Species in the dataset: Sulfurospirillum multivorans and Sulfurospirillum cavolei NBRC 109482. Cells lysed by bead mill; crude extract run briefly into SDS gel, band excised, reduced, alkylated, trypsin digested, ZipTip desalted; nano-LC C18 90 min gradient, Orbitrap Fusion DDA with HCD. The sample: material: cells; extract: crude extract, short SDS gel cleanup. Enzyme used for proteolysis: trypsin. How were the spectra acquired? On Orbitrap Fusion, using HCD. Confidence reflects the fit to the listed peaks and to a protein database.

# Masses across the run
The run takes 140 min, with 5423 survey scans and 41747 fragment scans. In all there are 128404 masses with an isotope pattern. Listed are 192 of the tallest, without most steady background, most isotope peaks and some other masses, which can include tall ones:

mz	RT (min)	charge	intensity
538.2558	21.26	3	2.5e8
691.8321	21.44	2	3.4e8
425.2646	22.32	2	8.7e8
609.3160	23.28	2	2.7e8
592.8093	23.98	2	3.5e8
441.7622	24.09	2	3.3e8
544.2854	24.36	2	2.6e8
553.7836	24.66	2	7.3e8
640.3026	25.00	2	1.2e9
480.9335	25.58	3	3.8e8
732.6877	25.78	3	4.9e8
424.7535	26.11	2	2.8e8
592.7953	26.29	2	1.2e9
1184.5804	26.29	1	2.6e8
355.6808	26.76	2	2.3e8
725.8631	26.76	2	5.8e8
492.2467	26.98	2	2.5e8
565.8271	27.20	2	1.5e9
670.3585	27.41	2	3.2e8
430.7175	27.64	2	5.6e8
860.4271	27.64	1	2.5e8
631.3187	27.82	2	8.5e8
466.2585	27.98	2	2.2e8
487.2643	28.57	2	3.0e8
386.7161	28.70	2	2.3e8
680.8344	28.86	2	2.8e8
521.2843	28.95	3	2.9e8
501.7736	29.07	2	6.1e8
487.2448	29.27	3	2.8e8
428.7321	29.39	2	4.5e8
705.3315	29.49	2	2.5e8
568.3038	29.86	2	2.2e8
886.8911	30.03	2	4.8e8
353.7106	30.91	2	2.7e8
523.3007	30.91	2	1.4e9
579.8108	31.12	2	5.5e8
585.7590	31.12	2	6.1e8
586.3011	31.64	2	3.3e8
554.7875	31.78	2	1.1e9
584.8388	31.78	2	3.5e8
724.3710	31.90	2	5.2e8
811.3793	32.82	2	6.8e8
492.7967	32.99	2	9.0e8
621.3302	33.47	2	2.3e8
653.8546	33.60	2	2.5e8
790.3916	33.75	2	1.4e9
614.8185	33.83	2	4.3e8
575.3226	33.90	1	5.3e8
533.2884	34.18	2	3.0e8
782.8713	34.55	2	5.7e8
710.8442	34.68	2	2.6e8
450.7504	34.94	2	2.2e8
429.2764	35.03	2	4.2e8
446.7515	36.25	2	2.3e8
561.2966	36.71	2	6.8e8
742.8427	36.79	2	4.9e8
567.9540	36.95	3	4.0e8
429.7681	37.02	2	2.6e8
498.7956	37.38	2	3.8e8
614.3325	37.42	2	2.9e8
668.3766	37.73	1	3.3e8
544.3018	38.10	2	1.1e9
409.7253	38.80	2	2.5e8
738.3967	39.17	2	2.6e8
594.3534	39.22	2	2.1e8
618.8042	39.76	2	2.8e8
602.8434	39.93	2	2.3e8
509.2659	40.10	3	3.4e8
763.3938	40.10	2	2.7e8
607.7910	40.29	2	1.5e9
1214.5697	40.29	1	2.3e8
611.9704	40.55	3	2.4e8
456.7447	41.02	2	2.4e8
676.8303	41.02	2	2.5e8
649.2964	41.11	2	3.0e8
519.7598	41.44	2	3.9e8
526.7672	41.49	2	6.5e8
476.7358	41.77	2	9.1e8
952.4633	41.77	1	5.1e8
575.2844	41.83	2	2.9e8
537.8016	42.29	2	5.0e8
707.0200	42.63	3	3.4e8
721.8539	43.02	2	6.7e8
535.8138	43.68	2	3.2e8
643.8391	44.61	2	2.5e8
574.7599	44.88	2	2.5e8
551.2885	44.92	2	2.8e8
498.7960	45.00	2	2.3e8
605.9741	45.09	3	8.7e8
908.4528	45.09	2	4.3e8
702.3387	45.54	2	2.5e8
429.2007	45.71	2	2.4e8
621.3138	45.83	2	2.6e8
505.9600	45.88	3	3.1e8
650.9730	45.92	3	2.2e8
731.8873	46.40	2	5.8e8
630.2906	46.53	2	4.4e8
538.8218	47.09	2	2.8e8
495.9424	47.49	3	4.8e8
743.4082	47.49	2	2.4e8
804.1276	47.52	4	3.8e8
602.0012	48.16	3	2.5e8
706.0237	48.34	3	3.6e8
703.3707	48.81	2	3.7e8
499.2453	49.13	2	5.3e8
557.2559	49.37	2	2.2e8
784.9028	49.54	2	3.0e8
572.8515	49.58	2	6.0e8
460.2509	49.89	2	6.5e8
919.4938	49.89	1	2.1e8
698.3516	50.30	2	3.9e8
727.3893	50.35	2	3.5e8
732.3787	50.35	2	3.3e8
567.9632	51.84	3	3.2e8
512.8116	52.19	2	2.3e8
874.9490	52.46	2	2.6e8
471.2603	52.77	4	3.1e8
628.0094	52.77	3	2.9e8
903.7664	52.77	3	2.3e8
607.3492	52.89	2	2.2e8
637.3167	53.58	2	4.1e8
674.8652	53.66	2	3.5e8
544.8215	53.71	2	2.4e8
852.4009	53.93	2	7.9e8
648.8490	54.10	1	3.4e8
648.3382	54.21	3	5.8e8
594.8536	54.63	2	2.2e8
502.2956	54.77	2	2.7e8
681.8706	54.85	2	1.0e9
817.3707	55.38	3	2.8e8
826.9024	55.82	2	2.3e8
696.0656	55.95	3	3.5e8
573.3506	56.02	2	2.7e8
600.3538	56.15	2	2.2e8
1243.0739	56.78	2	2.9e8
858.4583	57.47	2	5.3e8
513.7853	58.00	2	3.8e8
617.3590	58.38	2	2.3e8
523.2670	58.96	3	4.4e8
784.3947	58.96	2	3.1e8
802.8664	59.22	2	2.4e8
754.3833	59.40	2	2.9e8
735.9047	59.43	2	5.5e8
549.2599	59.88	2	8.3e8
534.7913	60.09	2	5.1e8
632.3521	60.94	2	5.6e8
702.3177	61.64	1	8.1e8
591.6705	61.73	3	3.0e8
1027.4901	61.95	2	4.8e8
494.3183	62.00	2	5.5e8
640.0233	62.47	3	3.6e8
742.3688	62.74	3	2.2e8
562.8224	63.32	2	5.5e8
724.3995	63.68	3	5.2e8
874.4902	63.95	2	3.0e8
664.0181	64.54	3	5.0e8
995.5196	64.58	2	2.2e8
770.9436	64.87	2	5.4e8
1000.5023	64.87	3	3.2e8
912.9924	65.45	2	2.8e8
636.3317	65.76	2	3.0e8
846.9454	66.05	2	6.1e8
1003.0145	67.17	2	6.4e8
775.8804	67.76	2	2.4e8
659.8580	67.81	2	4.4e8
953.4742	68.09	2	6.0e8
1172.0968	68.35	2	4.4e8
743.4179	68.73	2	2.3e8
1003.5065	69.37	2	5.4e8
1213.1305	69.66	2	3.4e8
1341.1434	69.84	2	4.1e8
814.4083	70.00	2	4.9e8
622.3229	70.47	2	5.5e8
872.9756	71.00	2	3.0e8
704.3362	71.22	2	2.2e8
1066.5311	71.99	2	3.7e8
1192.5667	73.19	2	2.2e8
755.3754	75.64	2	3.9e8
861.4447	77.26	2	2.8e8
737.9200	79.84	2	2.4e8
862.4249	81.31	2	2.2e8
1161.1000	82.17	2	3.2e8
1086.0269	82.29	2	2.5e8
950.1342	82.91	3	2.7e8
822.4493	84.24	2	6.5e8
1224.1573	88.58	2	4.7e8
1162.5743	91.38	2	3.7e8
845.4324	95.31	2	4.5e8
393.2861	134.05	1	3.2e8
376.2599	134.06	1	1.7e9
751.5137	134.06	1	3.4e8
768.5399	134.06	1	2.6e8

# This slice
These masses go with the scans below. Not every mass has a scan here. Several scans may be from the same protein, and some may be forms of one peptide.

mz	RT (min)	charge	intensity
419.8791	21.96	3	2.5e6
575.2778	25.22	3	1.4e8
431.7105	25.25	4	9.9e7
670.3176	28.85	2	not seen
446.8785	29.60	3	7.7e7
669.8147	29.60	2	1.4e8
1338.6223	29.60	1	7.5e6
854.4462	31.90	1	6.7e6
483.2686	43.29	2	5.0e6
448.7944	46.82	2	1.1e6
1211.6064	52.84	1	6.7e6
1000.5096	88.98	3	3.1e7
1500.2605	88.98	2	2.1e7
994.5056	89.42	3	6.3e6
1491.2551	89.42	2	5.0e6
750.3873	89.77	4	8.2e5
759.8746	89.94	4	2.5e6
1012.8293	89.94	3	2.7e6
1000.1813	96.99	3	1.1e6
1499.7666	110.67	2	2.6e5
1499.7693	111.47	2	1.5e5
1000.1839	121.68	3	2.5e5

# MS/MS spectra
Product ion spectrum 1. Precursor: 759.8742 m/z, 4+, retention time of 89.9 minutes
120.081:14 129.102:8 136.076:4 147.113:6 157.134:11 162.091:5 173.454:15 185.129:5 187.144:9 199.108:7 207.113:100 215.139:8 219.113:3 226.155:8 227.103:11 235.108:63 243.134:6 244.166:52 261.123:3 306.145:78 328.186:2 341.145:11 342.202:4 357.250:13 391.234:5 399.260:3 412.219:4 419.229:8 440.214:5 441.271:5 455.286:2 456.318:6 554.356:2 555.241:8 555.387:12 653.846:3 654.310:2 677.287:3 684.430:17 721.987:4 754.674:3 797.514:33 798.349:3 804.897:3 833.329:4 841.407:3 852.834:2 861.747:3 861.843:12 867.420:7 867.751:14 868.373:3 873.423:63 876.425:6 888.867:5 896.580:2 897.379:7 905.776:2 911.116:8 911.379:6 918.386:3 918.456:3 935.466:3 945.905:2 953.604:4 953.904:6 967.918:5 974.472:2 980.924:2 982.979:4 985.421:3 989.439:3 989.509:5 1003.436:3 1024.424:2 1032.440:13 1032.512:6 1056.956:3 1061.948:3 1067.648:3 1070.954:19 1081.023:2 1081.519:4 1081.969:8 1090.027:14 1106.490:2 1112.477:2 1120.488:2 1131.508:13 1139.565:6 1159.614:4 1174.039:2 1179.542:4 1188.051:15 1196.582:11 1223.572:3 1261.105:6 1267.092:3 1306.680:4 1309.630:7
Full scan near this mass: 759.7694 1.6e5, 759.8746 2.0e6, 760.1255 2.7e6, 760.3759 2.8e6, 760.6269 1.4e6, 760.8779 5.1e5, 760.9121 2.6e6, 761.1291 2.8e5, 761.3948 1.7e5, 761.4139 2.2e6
Labelled peaks: [(147.11, "y1 +K"), (244.17, "y2 +P"), (357.25, "y3 +L"), (456.32, "y4 +V"), (555.39, "y5 +V"), (684.43, "y6 +E"), (797.51, "y7 +L"), (399.26, "y7²⁺"), (896.58, "y8 +V"), (953.60, "y9 +G"), (1067.65, "y10 +N"), (804.90, "y15²⁺"), (918.46, "y17²⁺ +NI"), (982.98, "y18²⁺ +E"), (1032.51, "y19²⁺ +V"), (1090.03, "y20²⁺ +D"), (1139.57, "y21²⁺ +V"), (1196.58, "y22²⁺ +N"), (1261.11, "y23²⁺ +E"), (1309.63, "y24²⁺ +P"), (235.11, "b2 +SF"), (306.15, "b3 +A"), (419.23, "b4 +L"), (129.10, "y1-H2O"), (226.16, "y2-H2O"), (974.47, "y18-NH3²⁺"), (1081.02, "y20-H2O²⁺"), (1081.52, "y20-NH3²⁺"), (841.41, "b8-NH3"), (207.11, "a2"), (391.23, "a4"), (157.13, "internal-AL-CO"), (185.13, "internal-AL"), (199.11, "internal-PE-CO"), (215.14, "internal-LE-CO"), (219.11, "internal-FA"), (227.10, "internal-PE"), (243.13, "internal-LE"), (328.19, "internal-EVV"), (341.15, "internal-PEN"), (342.20, "internal-VLE"), (440.21, "internal-PENV"), (441.27, "internal-VLEV"), (555.24, "internal-PENVD"), (654.31, "internal-PENVDV"), (120.08, "Imm-F")]
Suggested sequence: SFALPENVDVENIEASSENGVLEVVLPK and a calcium ion in place of two protons (+37.947 Da), position not fixed by the fragments, fairly high, 90%
Protein: Heat shock protein Hsp20 (SMUL_0547, A0AA86AL32)

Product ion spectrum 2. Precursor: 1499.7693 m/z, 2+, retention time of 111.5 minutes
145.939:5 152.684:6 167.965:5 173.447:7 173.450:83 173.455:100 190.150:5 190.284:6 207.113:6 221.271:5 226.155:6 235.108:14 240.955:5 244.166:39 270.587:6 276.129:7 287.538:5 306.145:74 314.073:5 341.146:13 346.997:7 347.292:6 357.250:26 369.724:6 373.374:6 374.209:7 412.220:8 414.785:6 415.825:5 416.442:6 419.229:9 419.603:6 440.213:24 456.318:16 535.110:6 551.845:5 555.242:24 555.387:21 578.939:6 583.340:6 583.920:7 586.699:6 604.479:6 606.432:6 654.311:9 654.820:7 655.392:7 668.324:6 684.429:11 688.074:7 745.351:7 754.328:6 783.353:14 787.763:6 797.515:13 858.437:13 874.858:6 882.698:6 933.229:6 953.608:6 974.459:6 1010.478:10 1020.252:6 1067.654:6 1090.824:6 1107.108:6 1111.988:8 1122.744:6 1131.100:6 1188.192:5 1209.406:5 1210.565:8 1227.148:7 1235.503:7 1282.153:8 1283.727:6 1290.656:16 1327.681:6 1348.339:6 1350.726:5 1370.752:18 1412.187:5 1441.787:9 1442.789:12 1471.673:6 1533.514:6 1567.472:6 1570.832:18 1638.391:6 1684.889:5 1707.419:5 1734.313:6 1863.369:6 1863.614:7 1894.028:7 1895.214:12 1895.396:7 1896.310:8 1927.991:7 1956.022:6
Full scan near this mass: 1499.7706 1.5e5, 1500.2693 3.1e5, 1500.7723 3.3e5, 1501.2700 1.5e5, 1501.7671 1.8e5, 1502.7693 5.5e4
Compared with scan 1, the neutral mass is about 37.94 Da lighter. The peaks in common include scan 1's y2, y3, y4, y5, y6, y7, y9 and y10. Moved by the same mass, divided by the ion's charge: scan 1's y24²⁺ to 1290.66.
Labelled peaks: [(244.17, "y2 +PK"), (357.25, "y3 +L"), (456.32, "y4 +V"), (555.39, "y5 +V"), (684.43, "y6 +E"), (797.52, "y7 +L"), (953.61, "y9 +GV"), (1067.65, "y10 +N"), (1283.73, "y12 +SE"), (1370.75, "y13 +S"), (1441.79, "y14 +A"), (1570.83, "y15 +E"), (1290.66, "y24²⁺"), (235.11, "b2 +SF"), (306.15, "b3 +A"), (419.23, "b4 +L"), (858.44, "b8"), (226.16, "y2-H2O"), (1282.15, "y24-NH3²⁺"), (207.11, "a2"), (341.15, "internal-PEN"), (440.21, "internal-PENV"), (555.24, "internal-PENVD"), (654.31, "internal-PENVDV"), (1442.79, "y14 13C")]
Suggested sequence: SFALPENVDVENIEASSENGVLEVVLPK, high, 99%
Protein: Heat shock protein Hsp20 (SMUL_0547, A0AA86AL32)

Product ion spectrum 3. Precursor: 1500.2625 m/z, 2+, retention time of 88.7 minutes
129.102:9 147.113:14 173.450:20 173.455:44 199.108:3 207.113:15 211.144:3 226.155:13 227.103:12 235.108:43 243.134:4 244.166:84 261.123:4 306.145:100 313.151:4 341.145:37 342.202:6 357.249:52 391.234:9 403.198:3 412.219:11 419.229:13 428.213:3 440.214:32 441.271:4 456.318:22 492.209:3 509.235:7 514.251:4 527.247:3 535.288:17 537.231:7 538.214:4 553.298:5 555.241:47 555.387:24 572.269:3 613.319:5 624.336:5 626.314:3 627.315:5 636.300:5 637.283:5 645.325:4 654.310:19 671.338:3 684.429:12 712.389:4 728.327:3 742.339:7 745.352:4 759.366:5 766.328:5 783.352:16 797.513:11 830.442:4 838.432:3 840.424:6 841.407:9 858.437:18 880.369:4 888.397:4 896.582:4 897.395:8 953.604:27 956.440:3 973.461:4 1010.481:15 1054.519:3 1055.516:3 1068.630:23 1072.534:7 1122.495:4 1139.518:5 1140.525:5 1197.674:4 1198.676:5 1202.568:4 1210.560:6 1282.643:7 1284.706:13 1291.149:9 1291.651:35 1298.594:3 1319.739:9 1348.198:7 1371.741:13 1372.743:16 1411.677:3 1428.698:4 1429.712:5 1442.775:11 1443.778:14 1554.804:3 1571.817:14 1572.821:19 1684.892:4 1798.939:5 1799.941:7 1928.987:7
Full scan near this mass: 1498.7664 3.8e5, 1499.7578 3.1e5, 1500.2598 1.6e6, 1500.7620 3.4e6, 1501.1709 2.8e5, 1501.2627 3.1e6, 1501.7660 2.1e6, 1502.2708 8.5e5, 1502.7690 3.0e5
Compared with scan 2, this peptide measures about 0.99 Da heavier. Recurring here: that scan's b8, y2, y3, y4, y5, y6, y7 and y9. Shifted by that mass: that scan's y10 to 1068.63, y12 to 1284.71, y13 to 1371.74, y14 to 1442.78, y15 to 1571.82.
Labelled peaks: [(147.11, "y1 +K"), (244.17, "y2 +P"), (357.25, "y3 +L"), (456.32, "y4 +V"), (555.39, "y5 +V"), (684.43, "y6 +E"), (797.51, "y7 +L"), (896.58, "y8 +V"), (953.60, "y9 +G"), (1068.63, "y10 +N(+0.98)"), (1197.67, "y11 +E"), (1284.71, "y12 +S"), (1371.74, "y13 +S"), (1442.78, "y14 +A"), (1571.82, "y15 +E"), (1684.89, "y16 +I"), (1798.94, "y17 +N"), (1291.15, "y24²⁺"), (235.11, "b2 +SF"), (306.15, "b3 +A"), (419.23, "b4 +L"), (645.33, "b6 +PE"), (759.37, "b7 +N"), (858.44, "b8 +V"), (973.46, "b9 +D"), (1072.53, "b10 +V"), (1428.70, "b13 +ENI"), (129.10, "y1-H2O"), (226.16, "y2-H2O"), (1282.64, "y24-NH3²⁺"), (627.32, "b6-H2O"), (742.34, "b7-NH3"), (840.42, "b8-H2O"), (841.41, "b8-NH3"), (956.44, "b9-NH3"), (1054.52, "b10-H2O"), (1298.59, "b12-NH3"), (1411.68, "b13-NH3"), (207.11, "a2"), (391.23, "a4"), (830.44, "a8"), (199.11, "internal-PE-CO"), (211.14, "internal-LP"), (227.10, "internal-PE"), (243.13, "internal-IE"), (341.15, "internal-PEN"), (342.20, "internal-VLE"), (428.21, "internal-NVDV"), (440.21, "internal-PENV"), (441.27, "internal-VLEV"), (555.24, "internal-PENVD"), (654.31, "internal-PENVDV"), (1055.52, "b10-H2O 13C"), (1198.68, "y11 13C"), (1372.74, "y13 13C"), (1429.71, "b13 13C"), (1443.78, "y14 13C"), (1572.82, "y15 13C"), (1799.94, "y17 13C")]
Suggested sequence: SFALPENVDVENIEASSEN(+0.98)GVLEVVLPK, high, 99%
Protein: Heat shock protein Hsp20 (SMUL_0547, A0AA86AL32)

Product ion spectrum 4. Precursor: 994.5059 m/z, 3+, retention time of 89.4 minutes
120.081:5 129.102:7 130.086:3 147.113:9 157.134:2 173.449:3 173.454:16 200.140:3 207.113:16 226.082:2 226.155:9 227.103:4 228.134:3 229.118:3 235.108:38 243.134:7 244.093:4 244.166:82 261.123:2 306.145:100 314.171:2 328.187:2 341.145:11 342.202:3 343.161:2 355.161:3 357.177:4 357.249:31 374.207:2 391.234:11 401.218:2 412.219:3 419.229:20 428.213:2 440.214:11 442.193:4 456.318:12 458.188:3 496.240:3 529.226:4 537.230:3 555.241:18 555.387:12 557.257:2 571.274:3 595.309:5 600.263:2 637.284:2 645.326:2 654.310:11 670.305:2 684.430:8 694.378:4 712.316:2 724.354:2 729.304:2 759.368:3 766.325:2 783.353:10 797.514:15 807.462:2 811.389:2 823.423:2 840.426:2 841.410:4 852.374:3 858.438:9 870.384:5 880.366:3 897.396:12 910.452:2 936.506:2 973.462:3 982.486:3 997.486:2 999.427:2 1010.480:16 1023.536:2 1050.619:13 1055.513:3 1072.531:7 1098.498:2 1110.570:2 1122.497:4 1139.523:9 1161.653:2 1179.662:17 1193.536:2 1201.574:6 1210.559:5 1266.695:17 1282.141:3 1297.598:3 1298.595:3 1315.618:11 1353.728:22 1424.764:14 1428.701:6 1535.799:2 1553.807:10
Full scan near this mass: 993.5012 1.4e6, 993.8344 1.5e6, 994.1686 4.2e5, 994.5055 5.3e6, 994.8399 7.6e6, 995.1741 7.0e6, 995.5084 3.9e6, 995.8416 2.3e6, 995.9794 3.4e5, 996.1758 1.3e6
Relative to scan 2, the neutral mass is about 17.03 Da lighter. Shared peaks include that scan's b4, b8, y2, y3, y4, y5, y6 and y7. Moved by the same mass: that scan's y10 to 1050.62, y12 to 1266.70, y13 to 1353.73, y14 to 1424.76, y15 to 1553.81.
Labelled peaks: [(147.11, "y1 +K"), (244.17, "y2 +P"), (357.25, "y3 +L"), (456.32, "y4 +V"), (555.39, "y5 +V"), (684.43, "y6 +E"), (797.51, "y7 +L"), (1050.62, "y10 +N(-17.03)GV"), (1179.66, "y11 +E"), (1266.70, "y12 +S"), (1353.73, "y13 +S"), (1424.76, "y14 +A"), (1553.81, "y15 +E"), (1282.14, "y24²⁺"), (235.11, "b2 +SF"), (306.15, "b3 +A"), (419.23, "b4 +L"), (645.33, "b6 +PE"), (759.37, "b7 +N"), (858.44, "b8 +V"), (973.46, "b9 +D"), (1072.53, "b10 +V"), (1201.57, "b11 +E"), (1315.62, "b12 +N"), (1428.70, "b13 +I"), (129.10, "y1-H2O"), (130.09, "y1-NH3"), (226.16, "y2-H2O"), (1161.65, "y11-H2O"), (1535.80, "y15-H2O"), (401.22, "b4-H2O"), (840.43, "b8-H2O"), (841.41, "b8-NH3"), (1055.51, "b10-NH3"), (1297.60, "b12-H2O"), (1298.60, "b12-NH3"), (207.11, "a2"), (391.23, "a4"), (200.14, "internal-NI-CO"), (226.08, "internal-EN-H2O"), (227.10, "internal-PE"), (228.13, "internal-NI"), (229.12, "internal-VE"), (243.13, "internal-IE"), (244.09, "internal-EN"), (314.17, "internal-VDV"), (328.19, "internal-EVV"), (341.15, "internal-PEN"), (342.20, "internal-VLE"), (343.16, "internal-ENV"), (357.18, "internal-ENI"), (428.21, "internal-NVDV"), (440.21, "internal-PENV"), (458.19, "internal-ENVD"), (555.24, "internal-PENVD"), (654.31, "internal-PENVDV"), (120.08, "Imm-F")]
Suggested sequence: SFALPENVDVENIEASSEN(-17.03)GVLEVVLPK, medium, 70%
Protein: Heat shock protein Hsp20 (SMUL_0547, A0AA86AL32), if the peptide is right

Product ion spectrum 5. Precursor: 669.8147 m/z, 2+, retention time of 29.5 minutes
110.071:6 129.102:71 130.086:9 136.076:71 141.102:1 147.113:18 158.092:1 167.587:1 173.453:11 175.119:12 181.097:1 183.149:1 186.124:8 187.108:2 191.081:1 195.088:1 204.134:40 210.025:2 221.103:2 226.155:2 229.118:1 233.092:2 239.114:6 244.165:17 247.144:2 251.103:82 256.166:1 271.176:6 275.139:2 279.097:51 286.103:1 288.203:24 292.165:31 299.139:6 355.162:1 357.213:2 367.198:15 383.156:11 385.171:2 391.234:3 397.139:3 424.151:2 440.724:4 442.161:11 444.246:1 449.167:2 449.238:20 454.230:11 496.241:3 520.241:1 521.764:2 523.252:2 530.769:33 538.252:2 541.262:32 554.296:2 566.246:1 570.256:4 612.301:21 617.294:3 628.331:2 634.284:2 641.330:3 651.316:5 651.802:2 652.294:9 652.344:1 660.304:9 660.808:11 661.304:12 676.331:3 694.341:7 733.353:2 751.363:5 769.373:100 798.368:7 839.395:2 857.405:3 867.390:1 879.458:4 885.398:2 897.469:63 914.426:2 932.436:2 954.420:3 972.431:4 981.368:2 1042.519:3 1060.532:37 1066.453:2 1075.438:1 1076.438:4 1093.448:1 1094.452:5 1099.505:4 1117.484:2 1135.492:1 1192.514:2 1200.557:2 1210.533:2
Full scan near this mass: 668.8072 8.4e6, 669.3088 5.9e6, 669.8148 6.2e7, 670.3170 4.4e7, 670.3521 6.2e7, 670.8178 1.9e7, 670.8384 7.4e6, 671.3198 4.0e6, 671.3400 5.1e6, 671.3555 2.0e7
Labelled peaks: [(147.11, "y1 +K"), (204.13, "y2 +G"), (367.20, "y3 +Y"), (454.23, "y4 +S"), (541.26, "y5 +S"), (769.37, "y7 +VE"), (897.47, "y8 +K"), (449.24, "y8²⁺"), (1060.53, "y9 +Y"), (530.77, "y9²⁺"), (612.30, "y10²⁺ +Y"), (279.10, "b2 +DY"), (442.16, "b3 +Y"), (570.26, "b4 +K"), (798.37, "b6 +VE"), (885.40, "b7 +S"), (972.43, "b8 +S"), (1135.49, "b9 +Y"), (1192.51, "b10 +G"), (129.10, "y1-H2O"), (130.09, "y1-NH3"), (186.12, "y2-H2O"), (187.11, "y2-NH3"), (523.25, "y5-H2O"), (751.36, "y7-H2O"), (879.46, "y8-H2O"), (440.72, "y8-NH3²⁺"), (1042.52, "y9-H2O"), (521.76, "y9-H2O²⁺"), (424.15, "b3-H2O"), (651.32, "b5-H2O"), (652.29, "b5-NH3"), (867.39, "b7-H2O"), (954.42, "b8-H2O"), (1117.48, "b9-H2O"), (251.10, "a2"), (857.41, "a7"), (660.81, "precursor-H2O²⁺"), (661.30, "precursor-NH3²⁺"), (229.12, "internal-VE"), (292.17, "internal-YK"), (357.21, "internal-KVE"), (391.23, "internal-YKV"), (444.25, "internal-KVES"), (554.30, "internal-YYKV"), (136.08, "Imm-Y")]
Suggested sequence: DYYKVESSYGK, high, 99%
Protein: Heat shock protein Hsp20 (SMUL_0547, A0AA86AL32)

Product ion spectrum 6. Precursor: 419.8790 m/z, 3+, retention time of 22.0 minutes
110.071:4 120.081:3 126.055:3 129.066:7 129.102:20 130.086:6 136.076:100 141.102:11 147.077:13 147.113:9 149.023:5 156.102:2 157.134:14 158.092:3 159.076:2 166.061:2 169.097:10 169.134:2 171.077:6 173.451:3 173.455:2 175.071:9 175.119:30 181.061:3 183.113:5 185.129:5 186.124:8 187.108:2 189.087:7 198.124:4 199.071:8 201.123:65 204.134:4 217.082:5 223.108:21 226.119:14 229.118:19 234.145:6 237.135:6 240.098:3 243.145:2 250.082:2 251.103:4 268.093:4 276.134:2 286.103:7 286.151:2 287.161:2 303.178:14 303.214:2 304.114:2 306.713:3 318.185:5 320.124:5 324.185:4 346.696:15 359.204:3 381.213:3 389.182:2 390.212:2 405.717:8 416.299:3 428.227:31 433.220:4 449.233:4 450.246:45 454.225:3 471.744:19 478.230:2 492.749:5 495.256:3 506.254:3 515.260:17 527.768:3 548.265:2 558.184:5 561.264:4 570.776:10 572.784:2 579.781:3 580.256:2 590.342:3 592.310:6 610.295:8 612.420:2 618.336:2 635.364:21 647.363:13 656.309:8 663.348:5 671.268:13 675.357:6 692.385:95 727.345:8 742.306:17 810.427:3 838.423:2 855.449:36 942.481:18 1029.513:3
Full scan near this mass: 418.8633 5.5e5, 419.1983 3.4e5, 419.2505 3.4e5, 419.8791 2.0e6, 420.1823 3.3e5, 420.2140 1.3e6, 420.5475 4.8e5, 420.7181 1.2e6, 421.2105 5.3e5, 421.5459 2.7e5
Labelled peaks: [(175.12, "y1 +R"), (303.18, "y2 +Q"), (450.25, "y3 +F"), (635.36, "y4 +K(+57.02)"), (318.19, "y4²⁺"), (692.39, "y5 +G"), (346.70, "y5²⁺"), (855.45, "y6 +Y"), (428.23, "y6²⁺"), (942.48, "y7 +S"), (471.74, "y7²⁺"), (1029.51, "y8 +S"), (515.26, "y8²⁺"), (579.78, "y9²⁺ +E"), (229.12, "b2 +VE"), (478.23, "b8²⁺"), (158.09, "y1-NH3"), (286.15, "y2-NH3"), (433.22, "y3-NH3"), (618.34, "y4-NH3"), (675.36, "y5-NH3"), (838.42, "y6-NH3"), (506.25, "y8-H2O²⁺"), (570.78, "y9-H2O²⁺"), (201.12, "a2"), (147.08, "internal-SS-CO"), (175.07, "internal-SS"), (189.09, "internal-ES-CO"), (199.07, "internal-ES-H2O"), (217.08, "internal-ES"), (223.11, "internal-SY-CO"), (243.15, "internal-GK(+57.02)"), (251.10, "internal-SY"), (276.13, "internal-FQ"), (286.10, "internal-ESS-H2O"), (304.11, "internal-ESS"), (390.21, "internal-GK(+57.02)F"), (120.08, "Imm-F"), (136.08, "Imm-Y")]
Suggested sequence: VESSYGK(+57.02)FQR, fairly high, 90%
Protein: Heat shock protein Hsp20 (SMUL_0547, A0AA86AL32)

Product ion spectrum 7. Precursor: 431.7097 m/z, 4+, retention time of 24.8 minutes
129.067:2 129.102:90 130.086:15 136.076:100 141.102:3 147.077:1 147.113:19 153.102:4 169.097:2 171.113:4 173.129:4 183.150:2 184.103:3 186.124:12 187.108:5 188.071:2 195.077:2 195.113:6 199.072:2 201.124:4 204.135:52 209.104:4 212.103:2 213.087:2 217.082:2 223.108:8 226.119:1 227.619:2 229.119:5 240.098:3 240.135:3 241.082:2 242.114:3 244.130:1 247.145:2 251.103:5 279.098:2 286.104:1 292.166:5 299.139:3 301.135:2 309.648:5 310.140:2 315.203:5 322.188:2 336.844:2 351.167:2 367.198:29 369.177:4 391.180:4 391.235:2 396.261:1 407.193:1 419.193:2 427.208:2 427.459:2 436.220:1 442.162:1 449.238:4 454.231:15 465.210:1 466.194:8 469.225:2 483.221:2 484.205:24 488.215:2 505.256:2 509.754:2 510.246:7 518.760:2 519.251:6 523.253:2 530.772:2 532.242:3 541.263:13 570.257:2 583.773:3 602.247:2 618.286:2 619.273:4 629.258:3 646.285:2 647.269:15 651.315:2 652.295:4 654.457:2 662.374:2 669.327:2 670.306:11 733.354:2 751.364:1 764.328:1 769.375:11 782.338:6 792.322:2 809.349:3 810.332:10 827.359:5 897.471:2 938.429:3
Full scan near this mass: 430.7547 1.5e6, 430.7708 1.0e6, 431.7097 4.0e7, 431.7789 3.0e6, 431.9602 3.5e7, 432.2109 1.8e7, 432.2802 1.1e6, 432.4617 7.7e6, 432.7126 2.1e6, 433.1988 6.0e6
Against scan 5, this peptide measures about 385.19 Da heavier. Recurring here: that scan's y2, y3, y4, y5, y7, y8, y8²⁺ and y9²⁺. Moved by the same mass: that scan's b3 to 827.36 (b6 here).
Labelled peaks: [(147.11, "y1 +K"), (204.14, "y2 +G"), (367.20, "y3 +Y"), (184.10, "y3²⁺"), (454.23, "y4 +S"), (227.62, "y4²⁺"), (541.26, "y5 +S"), (670.31, "y6 +E"), (769.38, "y7 +V"), (897.47, "y8 +K"), (449.24, "y8²⁺"), (530.77, "y9²⁺ +Y"), (827.36, "b6"), (129.10, "y1-H2O"), (130.09, "y1-NH3"), (186.12, "y2-H2O"), (187.11, "y2-NH3"), (436.22, "y4-H2O"), (523.25, "y5-H2O"), (652.30, "y6-H2O"), (751.36, "y7-H2O"), (240.10, "b2-H2O"), (241.08, "b2-NH3"), (369.18, "b3-NH3"), (483.22, "b4-H2O"), (484.21, "b4-NH3"), (242.11, "b4-H2O²⁺"), (646.29, "b5-H2O"), (647.27, "b5-NH3"), (809.35, "b6-H2O"), (810.33, "b6-NH3"), (938.43, "b7-NH3"), (469.23, "b7-H2O²⁺"), (518.76, "b8-H2O²⁺"), (519.25, "b8-NH3²⁺"), (583.77, "b9-NH3²⁺"), (427.21, "precursor-H2O⁴⁺"), (427.46, "precursor-NH3⁴⁺"), (199.07, "internal-ES-H2O"), (201.12, "internal-VE-CO"), (217.08, "internal-ES"), (223.11, "internal-SY-CO"), (229.12, "internal-VE"), (244.13, "internal-KD"), (251.10, "internal-SY"), (279.10, "internal-DY"), (292.17, "internal-YK"), (391.24, "internal-YKV"), (407.19, "internal-KDY"), (442.16, "internal-DYY"), (570.26, "internal-KDYY"), (136.08, "Imm-Y")]
Suggested sequence: QEKDYYKVESSYGK, high, 99%
Protein: Heat shock protein Hsp20 (SMUL_0547, A0AA86AL32)

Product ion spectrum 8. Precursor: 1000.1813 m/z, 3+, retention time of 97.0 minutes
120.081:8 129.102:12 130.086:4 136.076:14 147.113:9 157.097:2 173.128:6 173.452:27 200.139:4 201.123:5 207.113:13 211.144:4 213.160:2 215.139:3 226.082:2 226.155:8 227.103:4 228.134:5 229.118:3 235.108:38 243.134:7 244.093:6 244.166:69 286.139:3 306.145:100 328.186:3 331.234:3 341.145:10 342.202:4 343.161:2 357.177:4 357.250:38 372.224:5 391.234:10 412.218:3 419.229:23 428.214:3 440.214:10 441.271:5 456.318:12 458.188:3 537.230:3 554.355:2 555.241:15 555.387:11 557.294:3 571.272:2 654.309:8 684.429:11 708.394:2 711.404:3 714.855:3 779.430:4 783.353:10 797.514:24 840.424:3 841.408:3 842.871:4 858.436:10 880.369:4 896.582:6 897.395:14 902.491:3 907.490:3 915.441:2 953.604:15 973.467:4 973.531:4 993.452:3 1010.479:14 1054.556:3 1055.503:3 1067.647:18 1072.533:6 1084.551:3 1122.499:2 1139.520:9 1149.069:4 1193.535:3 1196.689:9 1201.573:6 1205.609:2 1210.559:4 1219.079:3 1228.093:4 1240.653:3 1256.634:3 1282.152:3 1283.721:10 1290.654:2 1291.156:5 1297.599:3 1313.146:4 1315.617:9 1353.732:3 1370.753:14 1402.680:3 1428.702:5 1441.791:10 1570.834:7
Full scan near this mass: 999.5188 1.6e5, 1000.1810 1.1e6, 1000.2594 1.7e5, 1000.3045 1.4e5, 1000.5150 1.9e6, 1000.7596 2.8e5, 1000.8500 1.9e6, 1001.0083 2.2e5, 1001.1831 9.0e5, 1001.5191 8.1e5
Same neutral mass as scan 2, in a different charge state, but 14 min earlier. Recurring here: scan 2's y7, y9, y10, y12, y13, y14, y15 and y24²⁺.
Labelled peaks: [(147.11, "y1 +K"), (244.17, "y2 +P"), (357.25, "y3 +L"), (456.32, "y4 +V"), (555.39, "y5 +V"), (684.43, "y6 +E"), (797.51, "y7 +L"), (896.58, "y8 +V"), (953.60, "y9 +G"), (1067.65, "y10 +N"), (1196.69, "y11 +E"), (1283.72, "y12 +S"), (1370.75, "y13 +S"), (1441.79, "y14 +A"), (1570.83, "y15 +E"), (1290.65, "y24²⁺"), (235.11, "b2 +SF"), (306.15, "b3 +A"), (419.23, "b4 +L"), (858.44, "b8"), (973.47, "b9 +D"), (1072.53, "b10 +V"), (1201.57, "b11 +E"), (1315.62, "b12 +N"), (1428.70, "b13 +I"), (129.10, "y1-H2O"), (130.09, "y1-NH3"), (226.16, "y2-H2O"), (1353.73, "y13-NH3"), (1282.15, "y24-NH3²⁺"), (840.42, "b8-H2O"), (841.41, "b8-NH3"), (1055.50, "b10-NH3"), (1297.60, "b12-H2O"), (207.11, "a2"), (391.23, "a4"), (157.10, "internal-GV"), (200.14, "internal-NI-CO"), (201.12, "internal-VE-CO"), (211.14, "internal-LP"), (213.16, "internal-VL"), (215.14, "internal-IE-CO"), (226.08, "internal-EN-H2O"), (227.10, "internal-PE"), (228.13, "internal-NI"), (229.12, "internal-VE"), (243.13, "internal-IE"), (244.09, "internal-EN"), (328.19, "internal-EVV"), (341.15, "internal-PEN"), (342.20, "internal-VLE"), (343.16, "internal-ENV"), (357.18, "internal-ENI"), (428.21, "internal-NVDV"), (440.21, "internal-PENV"), (441.27, "internal-VLEV"), (458.19, "internal-ENVD"), (555.24, "internal-PENVD"), (654.31, "internal-PENVDV"), (120.08, "Imm-F"), (1291.16, "y24²⁺ 13C")]
Suggested sequence: SFALPENVDVENIEASSENGVLEVVLPK, high, 99%
Protein: Heat shock protein Hsp20 (SMUL_0547, A0AA86AL32)

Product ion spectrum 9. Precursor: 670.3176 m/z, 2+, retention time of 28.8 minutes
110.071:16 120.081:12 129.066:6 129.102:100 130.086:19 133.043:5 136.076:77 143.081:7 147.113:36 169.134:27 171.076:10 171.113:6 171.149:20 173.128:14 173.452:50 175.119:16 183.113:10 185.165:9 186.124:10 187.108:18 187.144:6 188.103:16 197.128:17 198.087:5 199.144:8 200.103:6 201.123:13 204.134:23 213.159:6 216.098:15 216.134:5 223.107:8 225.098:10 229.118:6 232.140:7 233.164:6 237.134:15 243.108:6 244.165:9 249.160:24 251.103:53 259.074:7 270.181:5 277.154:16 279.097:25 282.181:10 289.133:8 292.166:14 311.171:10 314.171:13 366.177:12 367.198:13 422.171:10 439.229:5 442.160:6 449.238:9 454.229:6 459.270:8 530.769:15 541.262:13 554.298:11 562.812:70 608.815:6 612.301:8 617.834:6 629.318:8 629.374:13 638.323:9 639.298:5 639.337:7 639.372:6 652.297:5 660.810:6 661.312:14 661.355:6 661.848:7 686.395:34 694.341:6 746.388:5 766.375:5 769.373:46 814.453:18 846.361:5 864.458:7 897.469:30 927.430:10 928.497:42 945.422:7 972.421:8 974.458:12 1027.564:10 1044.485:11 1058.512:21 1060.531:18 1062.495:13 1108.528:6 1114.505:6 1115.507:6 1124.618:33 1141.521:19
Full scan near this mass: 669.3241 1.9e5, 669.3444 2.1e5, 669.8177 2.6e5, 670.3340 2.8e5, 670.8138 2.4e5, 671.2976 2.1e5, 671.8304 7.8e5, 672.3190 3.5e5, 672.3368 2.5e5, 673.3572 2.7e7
Labelled peaks: [(147.11, "y1 +K"), (204.13, "y2 +G"), (367.20, "y3 +Y"), (454.23, "y4 +S"), (541.26, "y5 +S"), (769.37, "y7 +VE"), (897.47, "y8 +K"), (449.24, "y8²⁺"), (1060.53, "y9 +Y"), (530.77, "y9²⁺"), (612.30, "y10²⁺ +Y"), (279.10, "b2 +DY"), (442.16, "b3 +Y"), (129.10, "y1-H2O"), (130.09, "y1-NH3"), (186.12, "y2-H2O"), (187.11, "y2-NH3"), (652.30, "b5-NH3"), (251.10, "a2"), (660.81, "precursor-H2O²⁺"), (554.30, "internal-YYKV"), (136.08, "Imm-Y"), (661.31, "precursor-H2O²⁺ 13C")]
Suggested sequence: DYYKVESSYGK via the M+1 peak, high, 99%
Protein: Heat shock protein Hsp20 (SMUL_0547, A0AA86AL32)

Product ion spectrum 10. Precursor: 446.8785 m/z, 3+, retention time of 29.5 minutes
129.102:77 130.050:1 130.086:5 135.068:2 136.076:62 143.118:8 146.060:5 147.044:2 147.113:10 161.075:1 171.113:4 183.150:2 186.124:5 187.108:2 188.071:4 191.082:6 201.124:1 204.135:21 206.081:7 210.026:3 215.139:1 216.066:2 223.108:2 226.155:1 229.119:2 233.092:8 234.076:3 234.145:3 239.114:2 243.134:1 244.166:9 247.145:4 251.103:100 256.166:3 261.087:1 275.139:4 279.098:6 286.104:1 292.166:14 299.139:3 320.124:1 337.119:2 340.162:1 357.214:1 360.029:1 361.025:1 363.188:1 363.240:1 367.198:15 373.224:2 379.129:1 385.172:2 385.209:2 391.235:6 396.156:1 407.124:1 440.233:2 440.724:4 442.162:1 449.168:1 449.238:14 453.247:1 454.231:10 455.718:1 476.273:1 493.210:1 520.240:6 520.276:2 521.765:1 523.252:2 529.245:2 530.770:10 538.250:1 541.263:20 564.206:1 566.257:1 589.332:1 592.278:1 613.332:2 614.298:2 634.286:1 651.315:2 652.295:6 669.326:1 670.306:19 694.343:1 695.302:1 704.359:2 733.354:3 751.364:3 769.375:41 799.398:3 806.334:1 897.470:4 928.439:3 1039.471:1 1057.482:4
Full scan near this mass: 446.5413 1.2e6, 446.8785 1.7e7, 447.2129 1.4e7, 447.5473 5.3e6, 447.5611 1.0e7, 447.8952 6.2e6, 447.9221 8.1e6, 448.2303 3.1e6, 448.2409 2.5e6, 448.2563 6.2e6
The same neutral mass as scan 5, at another charge and at about the same time. The peaks in common include scan 5's y2, y3, y4, y5, y7, y8, y8²⁺ and y9²⁺.
Labelled peaks: [(147.11, "y1 +K"), (204.14, "y2 +G"), (367.20, "y3 +Y"), (454.23, "y4 +S"), (541.26, "y5 +S"), (670.31, "y6 +E"), (769.38, "y7 +V"), (897.47, "y8 +K"), (449.24, "y8²⁺"), (530.77, "y9²⁺ +Y"), (279.10, "b2 +DY"), (442.16, "b3 +Y"), (669.33, "b5 +KV"), (129.10, "y1-H2O"), (130.09, "y1-NH3"), (186.12, "y2-H2O"), (187.11, "y2-NH3"), (523.25, "y5-H2O"), (751.36, "y7-H2O"), (440.23, "y8-H2O²⁺"), (440.72, "y8-NH3²⁺"), (521.77, "y9-H2O²⁺"), (261.09, "b2-H2O"), (651.32, "b5-H2O"), (652.30, "b5-NH3"), (251.10, "a2"), (201.12, "internal-VE-CO"), (229.12, "internal-VE"), (292.17, "internal-YK"), (357.21, "internal-KVE"), (391.24, "internal-YKV"), (520.28, "internal-YKVE"), (136.08, "Imm-Y")]
Suggested sequence: DYYKVESSYGK, high, 99%
Protein: Heat shock protein Hsp20 (SMUL_0547, A0AA86AL32)
Further peaks fit a co-eluting peptide: LGIEEGEHIESK (3+), giving b2 171.11, y2 234.15, y3 363.19, y4 476.27, y5 613.33, y7 799.40, y8 928.44, y9 1057.48

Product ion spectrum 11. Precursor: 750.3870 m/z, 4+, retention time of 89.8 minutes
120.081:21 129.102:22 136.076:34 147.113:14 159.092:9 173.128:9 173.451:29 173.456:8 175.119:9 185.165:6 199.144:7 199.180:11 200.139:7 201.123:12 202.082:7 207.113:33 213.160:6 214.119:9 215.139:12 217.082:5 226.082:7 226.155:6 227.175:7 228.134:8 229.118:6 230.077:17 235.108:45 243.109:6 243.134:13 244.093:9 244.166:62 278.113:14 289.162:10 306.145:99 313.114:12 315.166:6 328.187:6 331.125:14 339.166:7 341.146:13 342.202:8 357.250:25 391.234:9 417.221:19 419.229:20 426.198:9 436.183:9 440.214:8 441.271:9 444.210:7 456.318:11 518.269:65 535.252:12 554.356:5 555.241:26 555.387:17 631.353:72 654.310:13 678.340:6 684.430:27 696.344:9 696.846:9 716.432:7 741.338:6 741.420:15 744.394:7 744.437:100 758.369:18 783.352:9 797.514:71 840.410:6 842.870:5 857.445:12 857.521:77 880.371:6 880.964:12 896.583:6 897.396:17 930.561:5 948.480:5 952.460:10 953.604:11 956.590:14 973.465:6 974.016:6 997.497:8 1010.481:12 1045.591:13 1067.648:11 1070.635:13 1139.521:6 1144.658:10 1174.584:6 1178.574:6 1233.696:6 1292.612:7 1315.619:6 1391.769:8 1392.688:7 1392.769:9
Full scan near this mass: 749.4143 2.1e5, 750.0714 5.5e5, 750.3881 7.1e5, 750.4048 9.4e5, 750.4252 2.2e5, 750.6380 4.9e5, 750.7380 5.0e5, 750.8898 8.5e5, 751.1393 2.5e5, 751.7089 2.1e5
The same neutral mass as scan 8, at another charge, but 7 min earlier. Recurring here: that scan's y3, y4, y5, y6, y7, y8, y9 and y10.
Labelled peaks: [(147.11, "y1 +K"), (244.17, "y2 +P"), (357.25, "y3 +L"), (456.32, "y4 +V"), (555.39, "y5 +V"), (684.43, "y6 +E"), (797.51, "y7 +L"), (896.58, "y8 +V"), (953.60, "y9 +G"), (1067.65, "y10 +N"), (235.11, "b2 +SF"), (306.15, "b3 +A"), (419.23, "b4 +L"), (973.47, "b9"), (1315.62, "b12 +VEN"), (129.10, "y1-H2O"), (226.16, "y2-H2O"), (207.11, "a2"), (391.23, "a4"), (313.11, "internal-SEN-H2O"), (328.19, "internal-EVV"), (331.13, "internal-SEN"), (341.15, "internal-PEN"), (342.20, "internal-VLE"), (440.21, "internal-PENV"), (441.27, "internal-VLEV"), (555.24, "internal-PENVD"), (654.31, "internal-PENVDV"), (120.08, "Imm-F")]
Suggested sequence: SFALPENVDVENIEASSENGVLEVVLPK, high, 99%
Protein: Heat shock protein Hsp20 (SMUL_0547, A0AA86AL32)

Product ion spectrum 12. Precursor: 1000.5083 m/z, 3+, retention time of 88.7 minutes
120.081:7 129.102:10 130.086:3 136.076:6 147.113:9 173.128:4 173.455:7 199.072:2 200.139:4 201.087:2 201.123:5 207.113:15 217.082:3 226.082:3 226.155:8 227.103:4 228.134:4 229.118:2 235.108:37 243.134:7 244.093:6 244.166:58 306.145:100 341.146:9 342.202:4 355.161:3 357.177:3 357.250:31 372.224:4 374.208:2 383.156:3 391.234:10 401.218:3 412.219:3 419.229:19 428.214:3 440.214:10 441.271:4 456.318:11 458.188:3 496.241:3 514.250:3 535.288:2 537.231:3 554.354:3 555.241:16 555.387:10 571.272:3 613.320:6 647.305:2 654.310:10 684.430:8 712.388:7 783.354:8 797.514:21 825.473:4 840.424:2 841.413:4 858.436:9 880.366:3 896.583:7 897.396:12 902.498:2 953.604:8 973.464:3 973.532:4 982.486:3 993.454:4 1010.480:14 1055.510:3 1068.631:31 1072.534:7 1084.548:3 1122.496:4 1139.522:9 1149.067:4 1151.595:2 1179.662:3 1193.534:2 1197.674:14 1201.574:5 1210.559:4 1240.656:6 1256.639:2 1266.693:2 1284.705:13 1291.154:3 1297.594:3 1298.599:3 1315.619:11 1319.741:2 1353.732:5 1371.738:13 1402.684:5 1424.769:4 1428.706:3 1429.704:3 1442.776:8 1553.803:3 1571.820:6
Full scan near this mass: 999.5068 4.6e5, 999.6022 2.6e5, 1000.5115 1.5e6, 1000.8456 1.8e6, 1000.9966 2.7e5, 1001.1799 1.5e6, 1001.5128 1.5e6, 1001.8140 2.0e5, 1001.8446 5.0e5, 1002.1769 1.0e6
Same neutral mass as scan 3, at another charge and at about the same time. The peaks in common include scan 3's y9, y10, y11, y12, y13, y14, y15 and y24²⁺.
Labelled peaks: [(147.11, "y1 +K"), (244.17, "y2 +P"), (357.25, "y3 +L"), (456.32, "y4 +V"), (555.39, "y5 +V"), (684.43, "y6 +E"), (797.51, "y7 +L"), (896.58, "y8 +V"), (953.60, "y9 +G"), (1068.63, "y10 +N(+0.98)"), (1197.67, "y11 +E"), (1284.71, "y12 +S"), (1371.74, "y13 +S"), (1442.78, "y14 +A"), (1571.82, "y15 +E"), (1291.15, "y24²⁺"), (235.11, "b2 +SF"), (306.15, "b3 +A"), (419.23, "b4 +L"), (858.44, "b8"), (973.46, "b9 +D"), (1072.53, "b10 +V"), (1201.57, "b11 +E"), (1315.62, "b12 +N"), (1428.71, "b13 +I"), (129.10, "y1-H2O"), (130.09, "y1-NH3"), (226.16, "y2-H2O"), (1179.66, "y11-H2O"), (1266.69, "y12-H2O"), (1353.73, "y13-H2O"), (1424.77, "y14-H2O"), (1553.80, "y15-H2O"), (401.22, "b4-H2O"), (840.42, "b8-H2O"), (841.41, "b8-NH3"), (1055.51, "b10-NH3"), (1298.60, "b12-NH3"), (207.11, "a2"), (391.23, "a4"), (199.07, "internal-SE-H2O"), (200.14, "internal-NI-CO"), (201.09, "internal-EA"), (201.12, "internal-VE-CO"), (217.08, "internal-SE"), (226.08, "internal-EN-H2O"), (227.10, "internal-PE"), (228.13, "internal-NI"), (229.12, "internal-VE"), (243.13, "internal-IE"), (244.09, "internal-EN"), (341.15, "internal-PEN"), (342.20, "internal-VLE"), (357.18, "internal-ENI"), (428.21, "internal-NVDV"), (440.21, "internal-PENV"), (441.27, "internal-VLEV"), (458.19, "internal-ENVD"), (555.24, "internal-PENVD"), (654.31, "internal-PENVDV"), (120.08, "Imm-F"), (1429.70, "b13 13C")]
Suggested sequence: SFALPENVDVENIEASSEN(+0.98)GVLEVVLPK, high, 99%
Protein: Heat shock protein Hsp20 (SMUL_0547, A0AA86AL32)

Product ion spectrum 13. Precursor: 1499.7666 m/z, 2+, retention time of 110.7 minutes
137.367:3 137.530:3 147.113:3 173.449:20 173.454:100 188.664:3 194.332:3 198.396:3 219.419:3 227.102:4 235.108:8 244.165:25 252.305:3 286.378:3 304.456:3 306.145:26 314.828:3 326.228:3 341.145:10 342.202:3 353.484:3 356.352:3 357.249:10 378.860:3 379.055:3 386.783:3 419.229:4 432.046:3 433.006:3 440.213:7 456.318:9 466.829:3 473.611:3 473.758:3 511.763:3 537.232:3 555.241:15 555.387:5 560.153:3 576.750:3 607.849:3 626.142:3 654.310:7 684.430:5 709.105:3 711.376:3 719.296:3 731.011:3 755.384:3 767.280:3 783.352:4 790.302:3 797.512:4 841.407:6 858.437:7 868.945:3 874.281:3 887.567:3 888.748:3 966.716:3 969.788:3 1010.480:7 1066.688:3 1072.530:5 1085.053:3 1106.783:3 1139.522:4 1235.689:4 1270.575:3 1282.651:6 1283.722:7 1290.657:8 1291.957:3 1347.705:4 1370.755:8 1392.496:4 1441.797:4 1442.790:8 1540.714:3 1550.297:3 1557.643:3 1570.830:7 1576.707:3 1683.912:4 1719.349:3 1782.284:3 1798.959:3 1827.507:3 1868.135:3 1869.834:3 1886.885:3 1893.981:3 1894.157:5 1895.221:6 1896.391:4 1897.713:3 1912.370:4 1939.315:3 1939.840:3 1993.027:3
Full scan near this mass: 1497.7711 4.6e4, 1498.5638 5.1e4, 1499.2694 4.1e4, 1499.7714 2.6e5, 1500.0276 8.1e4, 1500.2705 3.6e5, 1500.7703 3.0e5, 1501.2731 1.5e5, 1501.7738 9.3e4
Same neutral mass as scan 11, at another charge, but 21 min later. The peaks in common include scan 11's b4, y1, y2, y3, y4, y5, y6 and y7.
Labelled peaks: [(147.11, "y1 +K"), (244.17, "y2 +P"), (357.25, "y3 +L"), (456.32, "y4 +V"), (555.39, "y5 +V"), (684.43, "y6 +E"), (797.51, "y7 +L"), (1283.72, "y12"), (1370.76, "y13 +S"), (1441.80, "y14 +A"), (1570.83, "y15 +E"), (1683.91, "y16 +I"), (1290.66, "y24²⁺"), (235.11, "b2 +SF"), (306.15, "b3 +A"), (419.23, "b4 +L"), (858.44, "b8"), (1072.53, "b10 +DV"), (841.41, "b8-NH3"), (1540.71, "b14-NH3"), (341.15, "internal-PEN"), (342.20, "internal-VLE"), (440.21, "internal-PENV"), (555.24, "internal-PENVD"), (654.31, "internal-PENVDV")]
Suggested sequence: SFALPENVDVENIEASSENGVLEVVLPK, high, 99%
Protein: Heat shock protein Hsp20 (SMUL_0547, A0AA86AL32)

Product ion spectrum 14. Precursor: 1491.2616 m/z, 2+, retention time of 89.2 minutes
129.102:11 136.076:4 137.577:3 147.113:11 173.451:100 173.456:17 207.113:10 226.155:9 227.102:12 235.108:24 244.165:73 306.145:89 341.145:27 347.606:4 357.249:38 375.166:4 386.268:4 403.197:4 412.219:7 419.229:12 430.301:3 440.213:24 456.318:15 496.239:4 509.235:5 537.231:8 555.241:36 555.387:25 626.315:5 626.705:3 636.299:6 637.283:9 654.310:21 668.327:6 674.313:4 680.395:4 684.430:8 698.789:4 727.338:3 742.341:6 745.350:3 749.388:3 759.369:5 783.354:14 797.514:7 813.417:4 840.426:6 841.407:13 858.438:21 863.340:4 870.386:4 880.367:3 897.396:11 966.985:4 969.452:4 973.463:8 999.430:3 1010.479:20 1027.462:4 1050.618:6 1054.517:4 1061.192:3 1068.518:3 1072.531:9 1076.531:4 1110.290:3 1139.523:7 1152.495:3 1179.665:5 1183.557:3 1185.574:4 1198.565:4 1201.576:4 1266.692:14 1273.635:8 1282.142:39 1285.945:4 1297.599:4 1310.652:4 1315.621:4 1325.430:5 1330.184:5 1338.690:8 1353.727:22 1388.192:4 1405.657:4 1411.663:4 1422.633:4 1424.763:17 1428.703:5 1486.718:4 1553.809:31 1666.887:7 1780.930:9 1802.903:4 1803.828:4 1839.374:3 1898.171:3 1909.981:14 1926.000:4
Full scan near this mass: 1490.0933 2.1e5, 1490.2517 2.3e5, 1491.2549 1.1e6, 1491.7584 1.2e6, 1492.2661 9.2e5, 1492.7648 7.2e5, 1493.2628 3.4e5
Relative to scan 13, this peptide measures about 17.01 Da lighter. Recurring here: that scan's b10, y1, y2, y3, y4, y5, y6 and y7. Shifted by that mass: that scan's y12 to 1266.69, y13 to 1353.73, y14 to 1424.76, y15 to 1553.81, y16 to 1666.89.
Labelled peaks: [(147.11, "y1 +K"), (244.17, "y2 +P"), (357.25, "y3 +L"), (456.32, "y4 +V"), (555.39, "y5 +V"), (684.43, "y6 +E"), (797.51, "y7 +L"), (1050.62, "y10 +N(-17.03)GV"), (1179.67, "y11 +E"), (1266.69, "y12 +S"), (1353.73, "y13 +S"), (1424.76, "y14 +A"), (1553.81, "y15 +E"), (1666.89, "y16 +I"), (1780.93, "y17 +N"), (1909.98, "y18 +E"), (1282.14, "y24²⁺"), (1338.69, "y25²⁺ +L"), (235.11, "b2 +SF"), (306.15, "b3 +A"), (419.23, "b4 +L"), (759.37, "b7 +PEN"), (858.44, "b8 +V"), (973.46, "b9 +D"), (1072.53, "b10 +V"), (1201.58, "b11 +E"), (1315.62, "b12 +N"), (1428.70, "b13 +I"), (129.10, "y1-H2O"), (226.16, "y2-H2O"), (1273.64, "y24-NH3²⁺"), (1330.18, "y25-NH3²⁺"), (742.34, "b7-NH3"), (840.43, "b8-H2O"), (841.41, "b8-NH3"), (1054.52, "b10-H2O"), (1183.56, "b11-H2O"), (1297.60, "b12-H2O"), (1411.66, "b13-NH3"), (207.11, "a2"), (227.10, "internal-PE"), (341.15, "internal-PEN"), (440.21, "internal-PENV"), (555.24, "internal-PENVD"), (654.31, "internal-PENVDV")]
Suggested sequence: SFALPENVDVENIEASSEN(-17.03)GVLEVVLPK, medium, 70%
Protein: Heat shock protein Hsp20 (SMUL_0547, A0AA86AL32), if the peptide is right

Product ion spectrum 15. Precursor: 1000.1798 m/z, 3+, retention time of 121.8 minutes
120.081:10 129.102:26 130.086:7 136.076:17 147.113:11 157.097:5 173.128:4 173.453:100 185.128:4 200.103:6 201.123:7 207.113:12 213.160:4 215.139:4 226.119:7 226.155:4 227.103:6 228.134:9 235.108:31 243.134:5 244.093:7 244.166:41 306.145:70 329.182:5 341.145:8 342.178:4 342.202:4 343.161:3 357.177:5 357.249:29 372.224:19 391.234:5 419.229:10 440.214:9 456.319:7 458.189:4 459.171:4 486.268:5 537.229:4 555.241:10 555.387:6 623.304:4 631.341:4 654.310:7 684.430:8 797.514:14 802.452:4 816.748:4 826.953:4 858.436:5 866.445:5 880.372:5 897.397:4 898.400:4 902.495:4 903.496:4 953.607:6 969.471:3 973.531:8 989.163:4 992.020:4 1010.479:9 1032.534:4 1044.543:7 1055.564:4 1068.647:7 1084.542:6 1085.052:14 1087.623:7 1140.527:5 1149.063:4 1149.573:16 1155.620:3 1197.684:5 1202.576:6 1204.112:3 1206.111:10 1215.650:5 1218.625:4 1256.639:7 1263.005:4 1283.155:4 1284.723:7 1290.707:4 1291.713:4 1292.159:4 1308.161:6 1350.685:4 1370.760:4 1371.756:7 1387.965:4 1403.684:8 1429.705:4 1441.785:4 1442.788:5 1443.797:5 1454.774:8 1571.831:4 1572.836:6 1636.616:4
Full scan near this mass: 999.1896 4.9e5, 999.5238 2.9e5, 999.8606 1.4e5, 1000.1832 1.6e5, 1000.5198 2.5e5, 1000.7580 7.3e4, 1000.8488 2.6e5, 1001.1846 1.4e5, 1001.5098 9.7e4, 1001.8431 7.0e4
The same neutral mass as scan 13, in a different charge state, but 11 min later. Shared peaks include scan 13's y2, y3, y4, y5, y6, y7, y13 and y14.
Labelled peaks: [(147.11, "y1 +K"), (244.17, "y2 +P"), (357.25, "y3 +L"), (456.32, "y4 +V"), (555.39, "y5 +V"), (684.43, "y6 +E"), (797.51, "y7 +L"), (953.61, "y9 +GV"), (1370.76, "y13"), (1441.79, "y14 +A"), (235.11, "b2 +SF"), (306.15, "b3 +A"), (419.23, "b4 +L"), (858.44, "b8"), (129.10, "y1-H2O"), (130.09, "y1-NH3"), (226.16, "y2-H2O"), (207.11, "a2"), (391.23, "a4"), (341.15, "internal-PEN"), (342.20, "internal-VLE"), (343.16, "internal-ENV"), (357.18, "internal-ENI"), (440.21, "internal-PENV"), (458.19, "internal-ENVD"), (555.24, "internal-PENVD"), (654.31, "internal-PENVDV"), (120.08, "Imm-F"), (1442.79, "y14 13C"), (1443.80, "y14 13C2")]
Suggested sequence: SFALPENVDVENIEASSENGVLEVVLPK, high, 99%
Protein: Heat shock protein Hsp20 (SMUL_0547, A0AA86AL32)

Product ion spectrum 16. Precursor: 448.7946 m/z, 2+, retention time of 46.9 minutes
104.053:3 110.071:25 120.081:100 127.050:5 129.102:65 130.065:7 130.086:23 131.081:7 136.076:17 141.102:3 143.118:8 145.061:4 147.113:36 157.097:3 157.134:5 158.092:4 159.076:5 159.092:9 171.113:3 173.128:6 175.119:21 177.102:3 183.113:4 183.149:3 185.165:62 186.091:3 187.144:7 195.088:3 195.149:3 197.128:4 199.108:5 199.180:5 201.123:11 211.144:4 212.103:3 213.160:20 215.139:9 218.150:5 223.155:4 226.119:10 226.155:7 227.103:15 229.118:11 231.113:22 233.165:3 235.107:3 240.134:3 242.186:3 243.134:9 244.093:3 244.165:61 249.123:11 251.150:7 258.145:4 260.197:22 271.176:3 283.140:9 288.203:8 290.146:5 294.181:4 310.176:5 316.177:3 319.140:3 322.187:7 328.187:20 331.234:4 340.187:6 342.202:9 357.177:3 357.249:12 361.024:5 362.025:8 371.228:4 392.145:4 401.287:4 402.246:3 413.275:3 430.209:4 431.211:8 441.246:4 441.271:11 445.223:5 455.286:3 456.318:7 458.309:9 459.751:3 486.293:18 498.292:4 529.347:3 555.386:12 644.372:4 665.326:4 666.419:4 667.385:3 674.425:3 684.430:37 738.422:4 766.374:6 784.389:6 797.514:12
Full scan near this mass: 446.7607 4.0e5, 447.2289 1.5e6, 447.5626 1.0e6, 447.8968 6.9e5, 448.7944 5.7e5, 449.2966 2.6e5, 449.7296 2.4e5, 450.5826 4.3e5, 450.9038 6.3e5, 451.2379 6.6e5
Against scan 15, the neutral mass is about 2101.94 Da lighter. The peaks in common include that scan's y1, y2, y3, y4, y5, y6 and y7.
Labelled peaks: [(147.11, "y1 +K"), (244.17, "y2 +P"), (357.25, "y3 +L"), (456.32, "y4 +V"), (555.39, "y5 +V"), (684.43, "y6 +E"), (797.51, "y7 +L"), (213.16, "b2 +VL"), (342.20, "b3 +E"), (441.27, "b4 +V"), (129.10, "y1-H2O"), (130.09, "y1-NH3"), (226.16, "y2-H2O"), (666.42, "y6-H2O"), (195.15, "b2-H2O"), (185.17, "a2"), (413.28, "a4"), (310.18, "internal-EVV-H2O"), (328.19, "internal-EVV")]
Suggested sequence: VLEVVLPK, high, 99%
Protein: Heat shock protein Hsp20 (SMUL_0547, A0AA86AL32)

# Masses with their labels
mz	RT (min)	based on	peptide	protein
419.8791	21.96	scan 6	VESSYGK(+57.02)FQR	Heat shock protein Hsp20 (A0AA86AL32)
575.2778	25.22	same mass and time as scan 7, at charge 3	QEKDYYKVESSYGK	Heat shock protein Hsp20 (A0AA86AL32)
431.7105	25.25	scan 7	QEKDYYKVESSYGK	Heat shock protein Hsp20 (A0AA86AL32)
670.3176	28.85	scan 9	DYYKVESSYGK via the M+1 peak	Heat shock protein Hsp20 (A0AA86AL32)
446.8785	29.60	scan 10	DYYKVESSYGK	Heat shock protein Hsp20 (A0AA86AL32)
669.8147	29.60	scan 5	DYYKVESSYGK	Heat shock protein Hsp20 (A0AA86AL32)
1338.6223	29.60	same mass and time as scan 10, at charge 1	DYYKVESSYGK	Heat shock protein Hsp20 (A0AA86AL32)
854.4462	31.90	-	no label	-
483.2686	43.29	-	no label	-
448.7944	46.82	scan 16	VLEVVLPK	Heat shock protein Hsp20 (A0AA86AL32)
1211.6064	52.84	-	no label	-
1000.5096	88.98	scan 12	SFALPENVDVENIEASSEN(+0.98)GVLEVVLPK	Heat shock protein Hsp20 (A0AA86AL32)
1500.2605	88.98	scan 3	SFALPENVDVENIEASSEN(+0.98)GVLEVVLPK	Heat shock protein Hsp20 (A0AA86AL32)
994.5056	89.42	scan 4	SFALPENVDVENIEASSEN(-17.03)GVLEVVLPK (uncertain)	Heat shock protein Hsp20 (A0AA86AL32), if the peptide is right
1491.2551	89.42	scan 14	SFALPENVDVENIEASSEN(-17.03)GVLEVVLPK (uncertain)	Heat shock protein Hsp20 (A0AA86AL32), if the peptide is right
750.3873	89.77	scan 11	SFALPENVDVENIEASSENGVLEVVLPK	Heat shock protein Hsp20 (A0AA86AL32)
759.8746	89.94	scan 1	SFALPENVDVENIEASSENGVLEVVLPK, carrying a calcium ion in place of two protons (+37.947 Da) at an undetermined site	Heat shock protein Hsp20 (A0AA86AL32)
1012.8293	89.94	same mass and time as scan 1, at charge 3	SFALPENVDVENIEASSENGVLEVVLPK + a calcium ion in place of two protons (+37.947 Da) (site open)	Heat shock protein Hsp20 (A0AA86AL32)
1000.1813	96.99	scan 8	SFALPENVDVENIEASSENGVLEVVLPK	Heat shock protein Hsp20 (A0AA86AL32)
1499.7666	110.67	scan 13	SFALPENVDVENIEASSENGVLEVVLPK	Heat shock protein Hsp20 (A0AA86AL32)
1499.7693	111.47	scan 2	SFALPENVDVENIEASSENGVLEVVLPK	Heat shock protein Hsp20 (A0AA86AL32)
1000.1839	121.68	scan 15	SFALPENVDVENIEASSENGVLEVVLPK	Heat shock protein Hsp20 (A0AA86AL32)

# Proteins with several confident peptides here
- Scans 1, 2, 3, 5, 6, 7, 8, 9, 10, 11, 12, 13, 15 and 16: 5 peptides of Heat shock protein Hsp20 (SMUL_0547, A0AA86AL32). These scans cover residues 84-128 of its 142 residues. Scans 4 and 14 may belong here too.